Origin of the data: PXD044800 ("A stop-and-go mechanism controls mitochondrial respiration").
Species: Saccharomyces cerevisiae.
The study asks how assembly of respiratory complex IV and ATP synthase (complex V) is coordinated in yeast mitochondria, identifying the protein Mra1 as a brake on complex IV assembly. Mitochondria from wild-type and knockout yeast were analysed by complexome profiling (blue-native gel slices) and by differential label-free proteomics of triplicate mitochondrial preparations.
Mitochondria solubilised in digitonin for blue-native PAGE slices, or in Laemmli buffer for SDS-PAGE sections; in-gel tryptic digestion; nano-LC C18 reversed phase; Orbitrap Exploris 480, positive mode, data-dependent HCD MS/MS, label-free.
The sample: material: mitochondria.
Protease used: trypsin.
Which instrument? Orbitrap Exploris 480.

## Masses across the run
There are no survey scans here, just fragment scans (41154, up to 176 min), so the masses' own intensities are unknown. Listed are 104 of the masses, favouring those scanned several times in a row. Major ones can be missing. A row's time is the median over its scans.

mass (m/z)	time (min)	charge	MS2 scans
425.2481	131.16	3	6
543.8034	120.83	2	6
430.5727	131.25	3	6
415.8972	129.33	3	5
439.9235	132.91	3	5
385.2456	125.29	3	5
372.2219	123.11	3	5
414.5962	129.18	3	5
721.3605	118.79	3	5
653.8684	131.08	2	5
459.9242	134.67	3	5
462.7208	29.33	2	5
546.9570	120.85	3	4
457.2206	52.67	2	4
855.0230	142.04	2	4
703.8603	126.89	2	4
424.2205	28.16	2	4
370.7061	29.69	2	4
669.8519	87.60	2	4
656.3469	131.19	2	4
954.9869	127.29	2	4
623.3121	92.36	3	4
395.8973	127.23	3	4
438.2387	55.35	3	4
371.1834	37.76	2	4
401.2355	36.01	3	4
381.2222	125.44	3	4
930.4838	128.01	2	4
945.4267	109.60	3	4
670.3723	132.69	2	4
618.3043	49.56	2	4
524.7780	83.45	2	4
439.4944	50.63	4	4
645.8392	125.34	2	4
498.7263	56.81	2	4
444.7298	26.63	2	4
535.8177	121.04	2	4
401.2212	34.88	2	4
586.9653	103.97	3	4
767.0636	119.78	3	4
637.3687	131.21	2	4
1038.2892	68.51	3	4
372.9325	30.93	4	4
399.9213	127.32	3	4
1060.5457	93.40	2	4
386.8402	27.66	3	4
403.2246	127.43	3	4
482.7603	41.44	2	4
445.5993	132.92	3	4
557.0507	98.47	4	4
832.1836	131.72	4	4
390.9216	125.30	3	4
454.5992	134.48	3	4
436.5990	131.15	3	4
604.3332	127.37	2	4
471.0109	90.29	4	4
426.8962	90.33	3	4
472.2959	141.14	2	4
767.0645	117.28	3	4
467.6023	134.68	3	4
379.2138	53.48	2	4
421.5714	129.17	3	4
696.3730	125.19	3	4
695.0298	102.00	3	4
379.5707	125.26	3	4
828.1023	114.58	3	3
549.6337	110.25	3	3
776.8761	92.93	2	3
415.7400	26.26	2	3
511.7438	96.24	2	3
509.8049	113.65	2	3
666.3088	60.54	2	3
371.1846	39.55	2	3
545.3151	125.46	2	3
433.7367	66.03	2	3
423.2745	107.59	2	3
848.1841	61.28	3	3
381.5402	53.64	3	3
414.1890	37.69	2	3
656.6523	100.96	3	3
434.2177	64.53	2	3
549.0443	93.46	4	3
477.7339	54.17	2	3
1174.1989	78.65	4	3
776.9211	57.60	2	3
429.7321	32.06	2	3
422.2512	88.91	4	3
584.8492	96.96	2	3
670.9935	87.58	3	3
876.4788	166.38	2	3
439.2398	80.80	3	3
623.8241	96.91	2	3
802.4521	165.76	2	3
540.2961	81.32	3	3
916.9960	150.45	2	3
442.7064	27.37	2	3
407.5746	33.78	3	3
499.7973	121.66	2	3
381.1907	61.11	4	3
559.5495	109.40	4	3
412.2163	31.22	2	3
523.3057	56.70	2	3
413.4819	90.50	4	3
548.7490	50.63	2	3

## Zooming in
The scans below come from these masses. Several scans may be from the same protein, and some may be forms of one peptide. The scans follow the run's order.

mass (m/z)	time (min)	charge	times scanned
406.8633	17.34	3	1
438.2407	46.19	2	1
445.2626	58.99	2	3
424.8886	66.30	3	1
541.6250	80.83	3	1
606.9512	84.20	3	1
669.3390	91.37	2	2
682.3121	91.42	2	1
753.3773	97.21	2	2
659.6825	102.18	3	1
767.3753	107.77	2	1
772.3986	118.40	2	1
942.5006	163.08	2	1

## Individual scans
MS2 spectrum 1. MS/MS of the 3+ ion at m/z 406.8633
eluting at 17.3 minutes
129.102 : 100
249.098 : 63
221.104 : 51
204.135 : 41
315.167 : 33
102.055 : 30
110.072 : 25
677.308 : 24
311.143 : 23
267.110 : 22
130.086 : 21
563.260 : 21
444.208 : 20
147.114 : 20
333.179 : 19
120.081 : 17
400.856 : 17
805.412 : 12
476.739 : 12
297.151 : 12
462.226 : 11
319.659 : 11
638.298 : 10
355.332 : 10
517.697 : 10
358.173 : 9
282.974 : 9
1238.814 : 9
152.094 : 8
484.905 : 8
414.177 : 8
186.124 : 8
Annotated peaks:
y1-H2O: 129.102
b2-H2O: 249.098
y2: 204.135
y3-H2O: 315.167
a1: 102.055
H immonium: 110.072
y6: 677.308
b2: 267.110
y1-NH3: 130.086
y5: 563.260
y4-H2O: 444.208
y1: 147.114
y3: 333.179
F immonium: 120.081
parent-H2O^3: 400.856
y7: 805.412
y8^2: 476.739
y4: 462.226
b5-H2O^2: 319.659
b5-H2O: 638.298
b3: 414.177
y2-H2O: 186.124
Potential peptides:
- EHFKNTEEGK 0.99

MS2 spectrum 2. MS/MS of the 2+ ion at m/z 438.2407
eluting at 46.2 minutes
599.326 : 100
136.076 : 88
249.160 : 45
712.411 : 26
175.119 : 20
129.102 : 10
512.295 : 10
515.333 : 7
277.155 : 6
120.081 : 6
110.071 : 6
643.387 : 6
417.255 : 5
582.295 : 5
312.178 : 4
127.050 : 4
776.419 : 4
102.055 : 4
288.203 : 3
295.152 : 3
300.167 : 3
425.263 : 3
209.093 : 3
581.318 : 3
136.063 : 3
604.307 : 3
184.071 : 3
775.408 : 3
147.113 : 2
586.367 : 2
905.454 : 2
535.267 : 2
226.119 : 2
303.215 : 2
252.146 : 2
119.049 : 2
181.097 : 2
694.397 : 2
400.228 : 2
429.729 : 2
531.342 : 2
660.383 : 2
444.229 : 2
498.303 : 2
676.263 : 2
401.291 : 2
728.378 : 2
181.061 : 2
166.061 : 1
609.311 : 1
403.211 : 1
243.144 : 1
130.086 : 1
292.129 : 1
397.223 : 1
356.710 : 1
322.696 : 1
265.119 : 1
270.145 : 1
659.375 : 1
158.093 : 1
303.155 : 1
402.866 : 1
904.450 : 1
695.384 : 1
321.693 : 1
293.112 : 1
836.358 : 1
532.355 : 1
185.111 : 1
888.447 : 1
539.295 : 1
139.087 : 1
Annotated peaks:
y5: 599.326
Y immonium: 136.076
a2: 249.160
y6: 712.411
y1: 175.119
y4: 512.295
b2: 277.155
H immonium: 110.071
y5-NH3: 582.295
y2: 312.178
y2-NH3: 295.152
y5^2: 300.167
y3: 425.263
y5-H2O: 581.318
y6-H2O: 694.397
parent-NH3^2: 429.729
y6^2: 356.710
y1-NH3: 158.093
y6-NH3: 695.384
Potential peptides:
- YLSSLHR 0.99

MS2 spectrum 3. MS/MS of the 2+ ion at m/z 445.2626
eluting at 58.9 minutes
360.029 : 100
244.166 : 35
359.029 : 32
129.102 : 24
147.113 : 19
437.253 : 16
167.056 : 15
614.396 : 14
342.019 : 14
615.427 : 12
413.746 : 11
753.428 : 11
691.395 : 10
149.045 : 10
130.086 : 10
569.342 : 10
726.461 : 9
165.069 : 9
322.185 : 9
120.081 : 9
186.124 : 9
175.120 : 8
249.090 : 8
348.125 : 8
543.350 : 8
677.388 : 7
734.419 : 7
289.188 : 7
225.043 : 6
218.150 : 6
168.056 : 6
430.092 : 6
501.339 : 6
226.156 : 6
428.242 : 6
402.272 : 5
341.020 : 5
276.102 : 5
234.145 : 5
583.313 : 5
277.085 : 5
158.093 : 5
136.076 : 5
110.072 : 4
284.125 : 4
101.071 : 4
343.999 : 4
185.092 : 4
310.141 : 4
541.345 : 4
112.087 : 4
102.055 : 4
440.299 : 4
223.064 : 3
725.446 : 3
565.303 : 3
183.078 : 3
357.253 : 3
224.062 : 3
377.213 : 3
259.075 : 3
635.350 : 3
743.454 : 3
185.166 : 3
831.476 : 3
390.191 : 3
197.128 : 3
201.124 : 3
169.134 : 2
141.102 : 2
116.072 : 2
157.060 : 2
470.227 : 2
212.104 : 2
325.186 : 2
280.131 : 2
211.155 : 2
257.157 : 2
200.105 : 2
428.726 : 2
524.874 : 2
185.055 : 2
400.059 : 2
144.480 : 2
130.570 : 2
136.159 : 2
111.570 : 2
Annotated peaks: none
Potential peptides: no confident match

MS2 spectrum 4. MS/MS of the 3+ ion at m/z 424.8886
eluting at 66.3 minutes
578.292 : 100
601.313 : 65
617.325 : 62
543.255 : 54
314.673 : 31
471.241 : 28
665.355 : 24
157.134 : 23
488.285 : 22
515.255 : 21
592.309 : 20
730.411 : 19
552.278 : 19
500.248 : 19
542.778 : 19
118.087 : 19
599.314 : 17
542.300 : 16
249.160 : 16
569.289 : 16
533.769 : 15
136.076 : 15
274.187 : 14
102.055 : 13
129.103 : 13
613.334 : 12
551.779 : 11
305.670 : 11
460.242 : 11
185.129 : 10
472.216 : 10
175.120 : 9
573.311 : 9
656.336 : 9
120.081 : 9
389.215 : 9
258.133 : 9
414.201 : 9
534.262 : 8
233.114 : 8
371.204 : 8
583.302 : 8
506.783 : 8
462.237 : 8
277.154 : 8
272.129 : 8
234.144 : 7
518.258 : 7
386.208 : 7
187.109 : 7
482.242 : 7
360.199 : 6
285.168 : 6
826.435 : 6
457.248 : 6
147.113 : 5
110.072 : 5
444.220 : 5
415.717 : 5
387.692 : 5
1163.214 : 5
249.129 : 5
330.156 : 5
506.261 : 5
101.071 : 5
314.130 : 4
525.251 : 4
Annotated peaks:
b10^2: 578.292
y10^2: 601.313
y5: 617.325
b5: 543.255
b8^2: 471.241
y4: 488.285
a5: 515.255
y10-H2O^2: 592.309
y6: 730.411
internal-ERVN(+0.98): 500.248
y1: 118.087
y5-H2O: 599.314
b10-H2O^2: 569.289
E immonium: 102.055
internal-GREE: 472.216
b6: 656.336
y2: 233.114
internal-RVN(+0.98): 371.204
b8-H2O^2: 462.237
b5^2: 272.129
b3: 285.168
a2: 101.071
b5-H2O: 525.251
Potential peptides:
- AGREELERVN(+0.98)V 0.99

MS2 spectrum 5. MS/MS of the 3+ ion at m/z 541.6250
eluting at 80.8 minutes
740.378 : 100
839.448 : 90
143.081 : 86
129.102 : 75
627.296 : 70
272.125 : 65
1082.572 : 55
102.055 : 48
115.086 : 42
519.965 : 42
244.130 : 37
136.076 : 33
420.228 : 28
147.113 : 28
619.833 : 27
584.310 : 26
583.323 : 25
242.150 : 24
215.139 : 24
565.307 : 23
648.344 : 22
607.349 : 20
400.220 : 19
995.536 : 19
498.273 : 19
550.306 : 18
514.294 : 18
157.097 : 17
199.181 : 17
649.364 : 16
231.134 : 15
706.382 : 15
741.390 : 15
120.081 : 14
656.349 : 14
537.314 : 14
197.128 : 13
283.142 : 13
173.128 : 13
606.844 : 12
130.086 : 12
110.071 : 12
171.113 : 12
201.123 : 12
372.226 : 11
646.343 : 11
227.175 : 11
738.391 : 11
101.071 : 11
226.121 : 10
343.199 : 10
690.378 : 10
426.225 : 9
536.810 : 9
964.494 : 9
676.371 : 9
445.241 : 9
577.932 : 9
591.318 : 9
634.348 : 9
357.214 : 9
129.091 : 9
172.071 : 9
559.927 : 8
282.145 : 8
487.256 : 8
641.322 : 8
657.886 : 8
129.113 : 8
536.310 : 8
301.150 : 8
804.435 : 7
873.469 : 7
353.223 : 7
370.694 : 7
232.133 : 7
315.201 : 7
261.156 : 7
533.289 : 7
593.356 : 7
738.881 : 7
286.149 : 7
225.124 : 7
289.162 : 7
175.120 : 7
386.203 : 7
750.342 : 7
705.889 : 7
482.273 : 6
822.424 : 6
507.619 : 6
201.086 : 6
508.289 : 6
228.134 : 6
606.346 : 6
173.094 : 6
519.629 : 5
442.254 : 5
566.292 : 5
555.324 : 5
Annotated peaks:
y7: 740.378
y8: 839.448
b2: 143.081
internal-GV-CO: 129.102
y6: 627.296
b3: 272.125
y11: 1082.572
E immonium: 102.055
a2: 115.086
a3: 244.130
y8^2: 420.228
y13^2: 619.833
y10: 995.536
y10^2: 498.273
internal-GV: 157.097
internal-LS-CO: 173.128
H immonium: 110.071
internal-IG: 171.113
internal-LS: 201.123
internal-VSGV: 343.199
y4: 426.225
y14^2: 676.371
y12^2: 591.318
internal-IGVS: 357.214
R immonium: 129.113
internal-GVSG: 301.150
y7^2: 370.694
y3: 289.162
y1: 175.120
y8-NH3: 822.424
internal-AE: 201.086
internal-AE-CO: 173.094
Potential peptides:
- AAEIGVSGVVLSNHGGR 0.99

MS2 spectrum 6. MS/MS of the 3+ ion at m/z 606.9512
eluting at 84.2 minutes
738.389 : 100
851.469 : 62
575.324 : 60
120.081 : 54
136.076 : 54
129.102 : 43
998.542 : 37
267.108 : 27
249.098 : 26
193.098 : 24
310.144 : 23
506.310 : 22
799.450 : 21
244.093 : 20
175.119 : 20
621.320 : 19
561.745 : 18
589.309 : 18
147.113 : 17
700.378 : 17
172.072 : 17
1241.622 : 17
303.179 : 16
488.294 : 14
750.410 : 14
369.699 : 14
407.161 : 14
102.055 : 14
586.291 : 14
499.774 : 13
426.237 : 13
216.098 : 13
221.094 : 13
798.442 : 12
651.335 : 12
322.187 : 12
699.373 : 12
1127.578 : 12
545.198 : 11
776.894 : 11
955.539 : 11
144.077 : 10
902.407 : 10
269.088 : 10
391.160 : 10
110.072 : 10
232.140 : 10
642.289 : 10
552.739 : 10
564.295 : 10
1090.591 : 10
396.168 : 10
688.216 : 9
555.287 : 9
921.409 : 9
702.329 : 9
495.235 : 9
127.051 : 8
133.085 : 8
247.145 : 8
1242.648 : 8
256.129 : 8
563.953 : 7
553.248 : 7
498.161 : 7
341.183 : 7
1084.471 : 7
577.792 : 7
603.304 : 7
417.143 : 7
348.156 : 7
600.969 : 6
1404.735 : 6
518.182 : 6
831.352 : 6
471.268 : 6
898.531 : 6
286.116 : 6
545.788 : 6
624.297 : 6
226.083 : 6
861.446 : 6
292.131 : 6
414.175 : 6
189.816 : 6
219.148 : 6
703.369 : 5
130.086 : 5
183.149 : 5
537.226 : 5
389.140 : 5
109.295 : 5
Annotated peaks:
y6: 738.389
y7: 851.469
y5: 575.324
F immonium: 120.081
Y immonium: 136.076
y8: 998.542
internal-NE: 244.093
y1: 175.119
y10^2: 621.320
b2: 172.072
y10: 1241.622
y3: 303.179
y4: 488.294
y6^2: 369.699
E immonium: 102.055
y8^2: 499.774
y7^2: 426.237
internal-NE-CO: 216.098
y9: 1127.578
a2: 144.077
b3-NH3: 269.088
internal-NEF: 391.160
y2: 232.140
y9^2: 564.295
y9-H2O^2: 555.287
y4-NH3: 471.268
b3: 286.116
internal-NE-H2O: 226.083
Potential peptides:
- NGNEYNEFLYSK(+57.02)AGR 0.90

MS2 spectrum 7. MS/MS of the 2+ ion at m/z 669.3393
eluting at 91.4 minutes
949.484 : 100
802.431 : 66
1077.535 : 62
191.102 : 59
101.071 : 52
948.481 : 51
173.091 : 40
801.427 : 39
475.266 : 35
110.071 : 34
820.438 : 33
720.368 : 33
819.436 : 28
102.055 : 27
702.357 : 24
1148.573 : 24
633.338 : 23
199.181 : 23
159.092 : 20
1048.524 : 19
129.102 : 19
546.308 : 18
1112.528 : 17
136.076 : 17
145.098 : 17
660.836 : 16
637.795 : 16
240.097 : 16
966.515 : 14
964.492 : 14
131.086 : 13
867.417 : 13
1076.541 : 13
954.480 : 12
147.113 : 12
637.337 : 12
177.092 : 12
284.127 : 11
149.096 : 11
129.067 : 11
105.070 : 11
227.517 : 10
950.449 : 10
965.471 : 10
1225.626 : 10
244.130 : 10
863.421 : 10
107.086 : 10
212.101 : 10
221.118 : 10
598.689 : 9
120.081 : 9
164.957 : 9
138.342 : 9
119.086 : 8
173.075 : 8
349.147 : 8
Annotated peaks:
y2: 191.102
Q immonium: 101.071
b9: 948.481
y2-H2O: 173.091
b8-H2O: 801.427
b4: 475.266
H immonium: 110.071
b7: 720.368
b8: 819.436
E immonium: 102.055
b7-H2O: 702.357
b6: 633.338
b5: 546.308
parent-NH3^2: 660.836
b10: 1076.541
y3-H2O: 244.130
y9: 863.421
Potential peptides:
- (-17.03)-QLIHASSVEQATA 0.99

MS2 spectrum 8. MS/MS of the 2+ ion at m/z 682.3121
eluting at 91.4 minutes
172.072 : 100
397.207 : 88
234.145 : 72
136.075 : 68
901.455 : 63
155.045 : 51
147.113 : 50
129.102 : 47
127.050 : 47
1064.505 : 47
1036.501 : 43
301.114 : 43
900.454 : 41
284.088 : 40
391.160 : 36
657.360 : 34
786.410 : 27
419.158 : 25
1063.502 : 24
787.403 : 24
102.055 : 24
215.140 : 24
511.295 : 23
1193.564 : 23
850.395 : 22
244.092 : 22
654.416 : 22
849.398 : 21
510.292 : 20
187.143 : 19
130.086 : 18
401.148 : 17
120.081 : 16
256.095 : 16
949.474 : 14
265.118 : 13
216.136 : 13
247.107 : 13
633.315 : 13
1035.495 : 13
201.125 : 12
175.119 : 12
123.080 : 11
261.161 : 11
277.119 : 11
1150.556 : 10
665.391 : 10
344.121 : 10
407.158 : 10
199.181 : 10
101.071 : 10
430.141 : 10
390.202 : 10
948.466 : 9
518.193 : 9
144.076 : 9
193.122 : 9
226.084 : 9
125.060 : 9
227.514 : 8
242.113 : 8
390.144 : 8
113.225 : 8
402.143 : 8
Annotated peaks:
b2: 172.072
y3: 397.207
y2: 234.145
Y immonium: 136.075
b2-NH3: 155.045
y1: 147.113
y1-H2O: 129.102
b3: 301.114
y7: 900.454
b3-NH3: 284.088
internal-NEF: 391.160
y5: 657.360
y6: 786.410
y8: 1063.502
E immonium: 102.055
internal-NE: 244.092
y4: 510.292
y1-NH3: 130.086
F immonium: 120.081
y2-H2O: 216.136
internal-FL: 261.161
internal-EF: 277.119
internal-NEY: 407.158
internal-EFL: 390.202
a2: 144.076
internal-NE-H2O: 226.084
Potential peptides:
- GNEYNEFLYSK 0.99

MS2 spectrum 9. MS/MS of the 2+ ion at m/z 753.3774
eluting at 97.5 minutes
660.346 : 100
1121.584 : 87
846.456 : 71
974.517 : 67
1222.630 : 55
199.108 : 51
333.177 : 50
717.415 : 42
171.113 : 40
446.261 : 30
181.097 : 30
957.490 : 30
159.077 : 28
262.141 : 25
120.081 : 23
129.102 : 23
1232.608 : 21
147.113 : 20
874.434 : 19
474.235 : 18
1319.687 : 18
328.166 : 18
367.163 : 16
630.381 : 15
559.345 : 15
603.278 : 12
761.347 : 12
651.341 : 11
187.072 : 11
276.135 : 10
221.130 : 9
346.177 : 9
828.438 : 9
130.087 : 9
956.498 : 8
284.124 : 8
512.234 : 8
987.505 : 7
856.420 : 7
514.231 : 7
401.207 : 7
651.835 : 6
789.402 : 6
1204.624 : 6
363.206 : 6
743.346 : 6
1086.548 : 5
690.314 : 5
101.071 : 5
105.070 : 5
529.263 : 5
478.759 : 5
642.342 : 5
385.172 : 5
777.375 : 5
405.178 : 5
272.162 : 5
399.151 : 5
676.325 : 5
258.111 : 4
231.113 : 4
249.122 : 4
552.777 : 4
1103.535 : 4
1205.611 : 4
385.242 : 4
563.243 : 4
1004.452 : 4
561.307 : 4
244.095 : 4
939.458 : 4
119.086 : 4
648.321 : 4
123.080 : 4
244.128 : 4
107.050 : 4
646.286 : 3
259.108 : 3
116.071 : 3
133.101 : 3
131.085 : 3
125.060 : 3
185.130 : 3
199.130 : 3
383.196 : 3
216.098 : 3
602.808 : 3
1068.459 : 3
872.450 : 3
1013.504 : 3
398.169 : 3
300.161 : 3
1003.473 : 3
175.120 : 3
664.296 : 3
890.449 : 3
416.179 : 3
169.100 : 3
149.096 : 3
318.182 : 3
Annotated peaks:
y12^2: 660.346
y10: 1121.584
y8: 846.456
y9: 974.517
y11: 1222.630
internal-PT: 199.108
y3: 333.177
y7: 717.415
internal-PT-CO: 171.113
y4: 446.261
internal-PT-H2O: 181.097
y9-NH3: 957.490
a2: 159.077
y2: 262.141
F immonium: 120.081
y1-H2O: 129.102
y1: 147.113
internal-PTFQ: 474.235
y12: 1319.687
internal-PTF-H2O: 328.166
b4-H2O: 367.163
y6: 630.381
y5: 559.345
internal-PTFQE: 603.278
y12-H2O^2: 651.341
b2: 187.072
internal-FQ: 276.135
internal-TF-CO: 221.130
internal-PTF: 346.177
y1-NH3: 130.087
y9-H2O: 956.498
b3: 284.124
b5-H2O: 514.231
y12-NH3^2: 651.835
y11-H2O: 1204.624
internal-PTFQES: 690.314
Q immonium: 101.071
y9-H2O^2: 478.759
b4: 385.172
internal-FQE: 405.178
internal-SAL: 272.162
internal-QE: 258.111
internal-TF-H2O: 231.113
internal-TF: 249.122
y10-NH3^2: 552.777
y11-NH3: 1205.611
internal-SALI: 385.242
y2-H2O: 244.128
internal-AL: 185.130
y11-H2O^2: 602.808
internal-QESA: 416.179
Potential peptides:
- DAPTFQESALIADK 0.99

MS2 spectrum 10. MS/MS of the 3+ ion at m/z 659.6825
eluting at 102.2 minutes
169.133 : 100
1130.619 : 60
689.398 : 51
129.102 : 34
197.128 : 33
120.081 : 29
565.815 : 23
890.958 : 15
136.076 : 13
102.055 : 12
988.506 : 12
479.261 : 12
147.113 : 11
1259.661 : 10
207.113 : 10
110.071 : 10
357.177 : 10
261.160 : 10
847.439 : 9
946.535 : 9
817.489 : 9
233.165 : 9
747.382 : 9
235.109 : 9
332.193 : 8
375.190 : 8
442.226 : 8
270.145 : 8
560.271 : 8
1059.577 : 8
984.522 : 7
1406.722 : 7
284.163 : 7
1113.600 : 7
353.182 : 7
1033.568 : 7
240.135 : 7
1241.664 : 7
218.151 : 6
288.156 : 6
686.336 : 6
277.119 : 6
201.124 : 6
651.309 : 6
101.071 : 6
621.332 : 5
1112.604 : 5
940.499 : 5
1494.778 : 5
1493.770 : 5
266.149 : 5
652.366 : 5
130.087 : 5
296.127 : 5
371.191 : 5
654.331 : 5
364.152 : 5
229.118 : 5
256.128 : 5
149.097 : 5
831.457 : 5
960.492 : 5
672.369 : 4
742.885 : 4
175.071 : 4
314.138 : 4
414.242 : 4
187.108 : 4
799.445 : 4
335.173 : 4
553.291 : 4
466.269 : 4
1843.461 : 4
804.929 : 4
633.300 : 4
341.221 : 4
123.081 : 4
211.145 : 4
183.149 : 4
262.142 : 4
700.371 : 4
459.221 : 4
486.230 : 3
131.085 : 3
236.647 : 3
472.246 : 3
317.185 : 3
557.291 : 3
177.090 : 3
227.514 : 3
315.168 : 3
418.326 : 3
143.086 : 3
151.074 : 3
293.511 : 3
Annotated peaks:
a2: 169.133
y10: 1130.619
y6: 689.398
y1-H2O: 129.102
b2: 197.128
F immonium: 120.081
y10^2: 565.815
y16^2: 890.958
E immonium: 102.055
y4: 479.261
y1: 147.113
y11: 1259.661
internal-SF-CO: 207.113
internal-IF: 261.160
y15^2: 847.439
y8: 946.535
y7: 817.489
internal-IF-CO: 233.165
y13^2: 747.382
internal-SF: 235.109
y3: 332.193
internal-SSLS: 375.190
internal-PSEK: 442.226
internal-SSL-H2O: 270.145
y12: 1406.722
b3: 284.163
y10-NH3: 1113.600
b4-H2O: 353.182
y9: 1033.568
y4^2: 240.135
y11-H2O: 1241.664
y2: 218.151
internal-SSL: 288.156
internal-FE: 277.119
y2-NH3: 201.124
y11-H2O^2: 621.332
y10-H2O: 1112.604
y17^2: 940.499
y13 13C: 1494.778
y13: 1493.770
b3-H2O: 266.149
internal-PSEKPI: 652.366
y1-NH3: 130.087
b4: 371.191
internal-SFE: 364.152
y6-NH3: 672.369
internal-SS: 175.071
internal-VS: 187.108
b6-H2O: 553.291
b5-H2O: 466.269
internal-PI: 211.145
internal-PI-CO: 183.149
b7-H2O: 700.371
y3-NH3: 315.168
Potential peptides:
- PVSSLSFEPSEKPIFNAK 0.99

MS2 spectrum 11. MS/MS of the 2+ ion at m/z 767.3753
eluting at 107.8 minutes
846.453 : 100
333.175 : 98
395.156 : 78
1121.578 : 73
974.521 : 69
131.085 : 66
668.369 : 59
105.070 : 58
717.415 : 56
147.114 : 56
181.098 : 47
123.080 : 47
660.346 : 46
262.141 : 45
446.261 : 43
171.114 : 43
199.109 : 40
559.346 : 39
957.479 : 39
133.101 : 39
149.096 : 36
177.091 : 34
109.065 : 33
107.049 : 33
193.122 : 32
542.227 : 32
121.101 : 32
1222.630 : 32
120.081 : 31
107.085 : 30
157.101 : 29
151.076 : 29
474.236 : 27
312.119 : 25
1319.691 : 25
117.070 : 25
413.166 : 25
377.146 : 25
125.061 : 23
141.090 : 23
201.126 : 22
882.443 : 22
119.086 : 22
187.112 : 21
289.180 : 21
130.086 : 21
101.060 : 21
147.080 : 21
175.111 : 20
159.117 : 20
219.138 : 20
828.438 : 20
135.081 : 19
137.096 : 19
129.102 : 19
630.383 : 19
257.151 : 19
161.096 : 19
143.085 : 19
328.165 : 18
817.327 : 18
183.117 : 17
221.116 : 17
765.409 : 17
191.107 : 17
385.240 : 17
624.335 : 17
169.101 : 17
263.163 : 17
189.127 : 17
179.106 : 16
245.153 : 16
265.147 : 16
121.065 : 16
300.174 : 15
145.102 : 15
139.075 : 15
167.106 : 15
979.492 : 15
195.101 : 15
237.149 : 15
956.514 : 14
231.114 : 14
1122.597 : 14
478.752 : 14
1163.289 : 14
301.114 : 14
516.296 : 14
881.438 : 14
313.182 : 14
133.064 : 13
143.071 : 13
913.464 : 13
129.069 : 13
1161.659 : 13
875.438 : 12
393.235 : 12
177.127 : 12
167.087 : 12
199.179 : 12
Compared with scan 9, the neutral mass is about 28.00 Da heavier. The peaks in common include scan 9's y6, y7, y8, y9, y10, y11, y12 and y12^2. Moved by the same mass: that scan's b3 to 312.119, b4 to 413.166.
Annotated peaks:
y8: 846.453
y3: 333.175
b4-H2O: 395.156
y10: 1121.578
y9: 974.521
y7: 717.415
y1: 147.114
y12^2: 660.346
y2: 262.141
y4: 446.261
y5: 559.346
y9-NH3: 957.479
b5-H2O: 542.227
y11: 1222.630
F immonium: 120.081
internal-PTFQ: 474.236
b3: 312.119
y12: 1319.691
b4: 413.166
y1-NH3: 130.086
y8-H2O: 828.438
y1-H2O: 129.102
y6: 630.383
b7: 817.327
y9-H2O: 956.514
y9-H2O^2: 478.752
Potential peptides:
- (+27.99)-DAPTFQESALIADK 0.90

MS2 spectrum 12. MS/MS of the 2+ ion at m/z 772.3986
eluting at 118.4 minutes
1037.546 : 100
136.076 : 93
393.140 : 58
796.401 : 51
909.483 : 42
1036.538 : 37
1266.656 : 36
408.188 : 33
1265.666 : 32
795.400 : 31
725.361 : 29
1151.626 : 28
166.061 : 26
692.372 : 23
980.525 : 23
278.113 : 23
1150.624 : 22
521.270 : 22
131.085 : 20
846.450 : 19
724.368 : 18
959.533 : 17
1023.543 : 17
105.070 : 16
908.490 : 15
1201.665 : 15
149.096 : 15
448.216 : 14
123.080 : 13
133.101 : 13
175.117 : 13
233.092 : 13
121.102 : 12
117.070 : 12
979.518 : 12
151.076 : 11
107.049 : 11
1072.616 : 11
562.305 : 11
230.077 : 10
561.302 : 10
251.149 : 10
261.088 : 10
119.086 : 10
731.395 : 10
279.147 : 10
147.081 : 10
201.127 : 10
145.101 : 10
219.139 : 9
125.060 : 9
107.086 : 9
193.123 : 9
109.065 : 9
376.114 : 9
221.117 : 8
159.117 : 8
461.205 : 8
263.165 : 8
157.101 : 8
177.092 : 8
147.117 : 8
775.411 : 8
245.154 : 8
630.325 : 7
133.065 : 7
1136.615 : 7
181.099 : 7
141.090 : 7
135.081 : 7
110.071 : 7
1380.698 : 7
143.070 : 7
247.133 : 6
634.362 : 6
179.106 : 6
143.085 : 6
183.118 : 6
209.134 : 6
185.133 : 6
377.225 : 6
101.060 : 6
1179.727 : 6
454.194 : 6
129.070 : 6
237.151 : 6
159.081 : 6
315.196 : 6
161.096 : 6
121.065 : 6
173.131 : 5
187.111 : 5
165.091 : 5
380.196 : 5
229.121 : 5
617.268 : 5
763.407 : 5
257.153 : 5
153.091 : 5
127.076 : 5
Annotated peaks:
Y immonium: 136.076
b3: 408.188
y11: 1265.666
b1: 166.061
y6: 692.372
b4: 521.270
y8-CH4SO: 846.450
y9-CH4SO: 959.533
y9: 1023.543
y11-CH4SO: 1201.665
y1: 175.117
y10-CH4SO: 1072.616
a2: 251.149
b2: 279.147
y7-CH4SO: 775.411
y10: 1136.615
H immonium: 110.071
b5: 634.362
a3: 380.196
parent-H2O^2: 763.407
Potential peptides:
- (+27.99)-HLELLAM(+15.99)PGSLYR 0.85
- another sequence or form 0.15

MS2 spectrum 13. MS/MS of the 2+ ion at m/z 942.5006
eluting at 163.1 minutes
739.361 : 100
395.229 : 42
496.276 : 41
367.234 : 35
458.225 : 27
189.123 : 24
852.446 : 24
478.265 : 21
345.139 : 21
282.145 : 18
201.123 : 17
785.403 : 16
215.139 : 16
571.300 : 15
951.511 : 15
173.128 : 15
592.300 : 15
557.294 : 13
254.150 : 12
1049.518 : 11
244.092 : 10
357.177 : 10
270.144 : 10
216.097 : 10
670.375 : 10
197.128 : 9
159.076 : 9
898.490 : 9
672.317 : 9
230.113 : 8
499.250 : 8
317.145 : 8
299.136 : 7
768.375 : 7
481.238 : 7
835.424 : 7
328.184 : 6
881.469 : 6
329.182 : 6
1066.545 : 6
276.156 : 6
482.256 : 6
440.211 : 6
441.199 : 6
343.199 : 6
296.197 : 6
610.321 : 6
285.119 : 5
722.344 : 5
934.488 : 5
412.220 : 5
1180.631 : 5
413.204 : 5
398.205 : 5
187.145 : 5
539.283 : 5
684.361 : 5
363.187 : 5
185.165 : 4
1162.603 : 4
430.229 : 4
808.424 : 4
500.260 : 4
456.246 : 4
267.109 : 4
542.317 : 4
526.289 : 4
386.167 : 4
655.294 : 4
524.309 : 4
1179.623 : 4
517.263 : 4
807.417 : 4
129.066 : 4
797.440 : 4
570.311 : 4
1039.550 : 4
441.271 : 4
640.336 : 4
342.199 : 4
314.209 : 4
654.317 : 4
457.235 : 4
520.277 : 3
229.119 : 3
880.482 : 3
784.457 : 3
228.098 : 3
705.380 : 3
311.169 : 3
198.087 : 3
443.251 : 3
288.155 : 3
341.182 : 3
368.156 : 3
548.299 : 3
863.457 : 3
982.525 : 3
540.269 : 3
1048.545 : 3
Annotated peaks:
b7: 739.361
b4: 395.229
b5: 496.276
a4: 367.234
internal-ITNE: 458.225
y2: 189.123
b8: 852.446
b5-H2O: 478.265
internal-TNE: 345.139
b3: 282.145
internal-SL: 201.123
internal-IT: 215.139
b9: 951.511
internal-SL-CO: 173.128
a3: 254.150
b10-NH3: 1049.518
internal-NE: 244.092
internal-NEL: 357.177
internal-SSL-H2O: 270.144
internal-TN: 216.097
internal-IT-H2O: 197.128
internal-TG: 159.076
internal-TGA: 230.113
internal-TGAS: 317.145
b8-NH3: 835.424
internal-LVD: 328.184
internal-ITN: 329.182
b10: 1066.545
y3: 276.156
internal-ITGA: 343.199
internal-VIT-H2O: 296.197
b6: 610.321
b9-NH3: 934.488
b11 13C: 1180.631
internal-IT-CO: 187.145
y4: 363.187
b11-NH3: 1162.603
internal-NELV: 456.246
b11: 1179.623
internal-GA: 129.066
internal-LVDI: 441.271
internal-ELV: 342.199
internal-VIT: 314.209
internal-DI: 229.119
y8: 705.380
internal-ITN-H2O: 311.169
internal-TN-H2O: 198.087
internal-DIIT: 443.251
internal-SSL: 288.155
Potential peptides:
- (-17.03)-QAVITNELVDIITGASSLG 0.99

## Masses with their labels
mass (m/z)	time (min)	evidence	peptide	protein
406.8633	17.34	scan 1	EHFKNTEEGK	QCR6
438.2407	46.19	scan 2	YLSSLHR	SDH3 (or a close relative)
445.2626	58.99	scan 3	unknown	-
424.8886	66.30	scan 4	AGREELERVN(+0.98)V	QCR8
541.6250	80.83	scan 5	AAEIGVSGVVLSNHGGR	CYB2
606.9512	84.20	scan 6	NGNEYNEFLYSK(+57.02)AGR	QCR8
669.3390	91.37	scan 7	(-17.03)-QLIHASSVEQATA	MRPL4
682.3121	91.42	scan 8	GNEYNEFLYSK	QCR8
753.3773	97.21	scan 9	DAPTFQESALIADK	ATP3
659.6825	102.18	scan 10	PVSSLSFEPSEKPIFNAK	ATP3
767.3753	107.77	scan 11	(+27.99)-DAPTFQESALIADK	ATP3
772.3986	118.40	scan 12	(+27.99)-HLELLAM(+15.99)PGSLYR	ATM1
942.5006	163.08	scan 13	(-17.03)-QAVITNELVDIITGASSLG	ATP3

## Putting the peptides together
- Scans 4, 6 and 8: 3 peptides of Cytochrome b-c1 complex subunit 8, mitochondrial (QCR8, P08525). These scans cover residues 72-94 of its 94 residues.
- Scans 9, 10, 11 and 13: 3 peptides of ATP synthase subunit gamma, mitochondrial (ATP3, P38077). These scans cover residues 169-182, 202-219 and 293-311 of its 311 residues.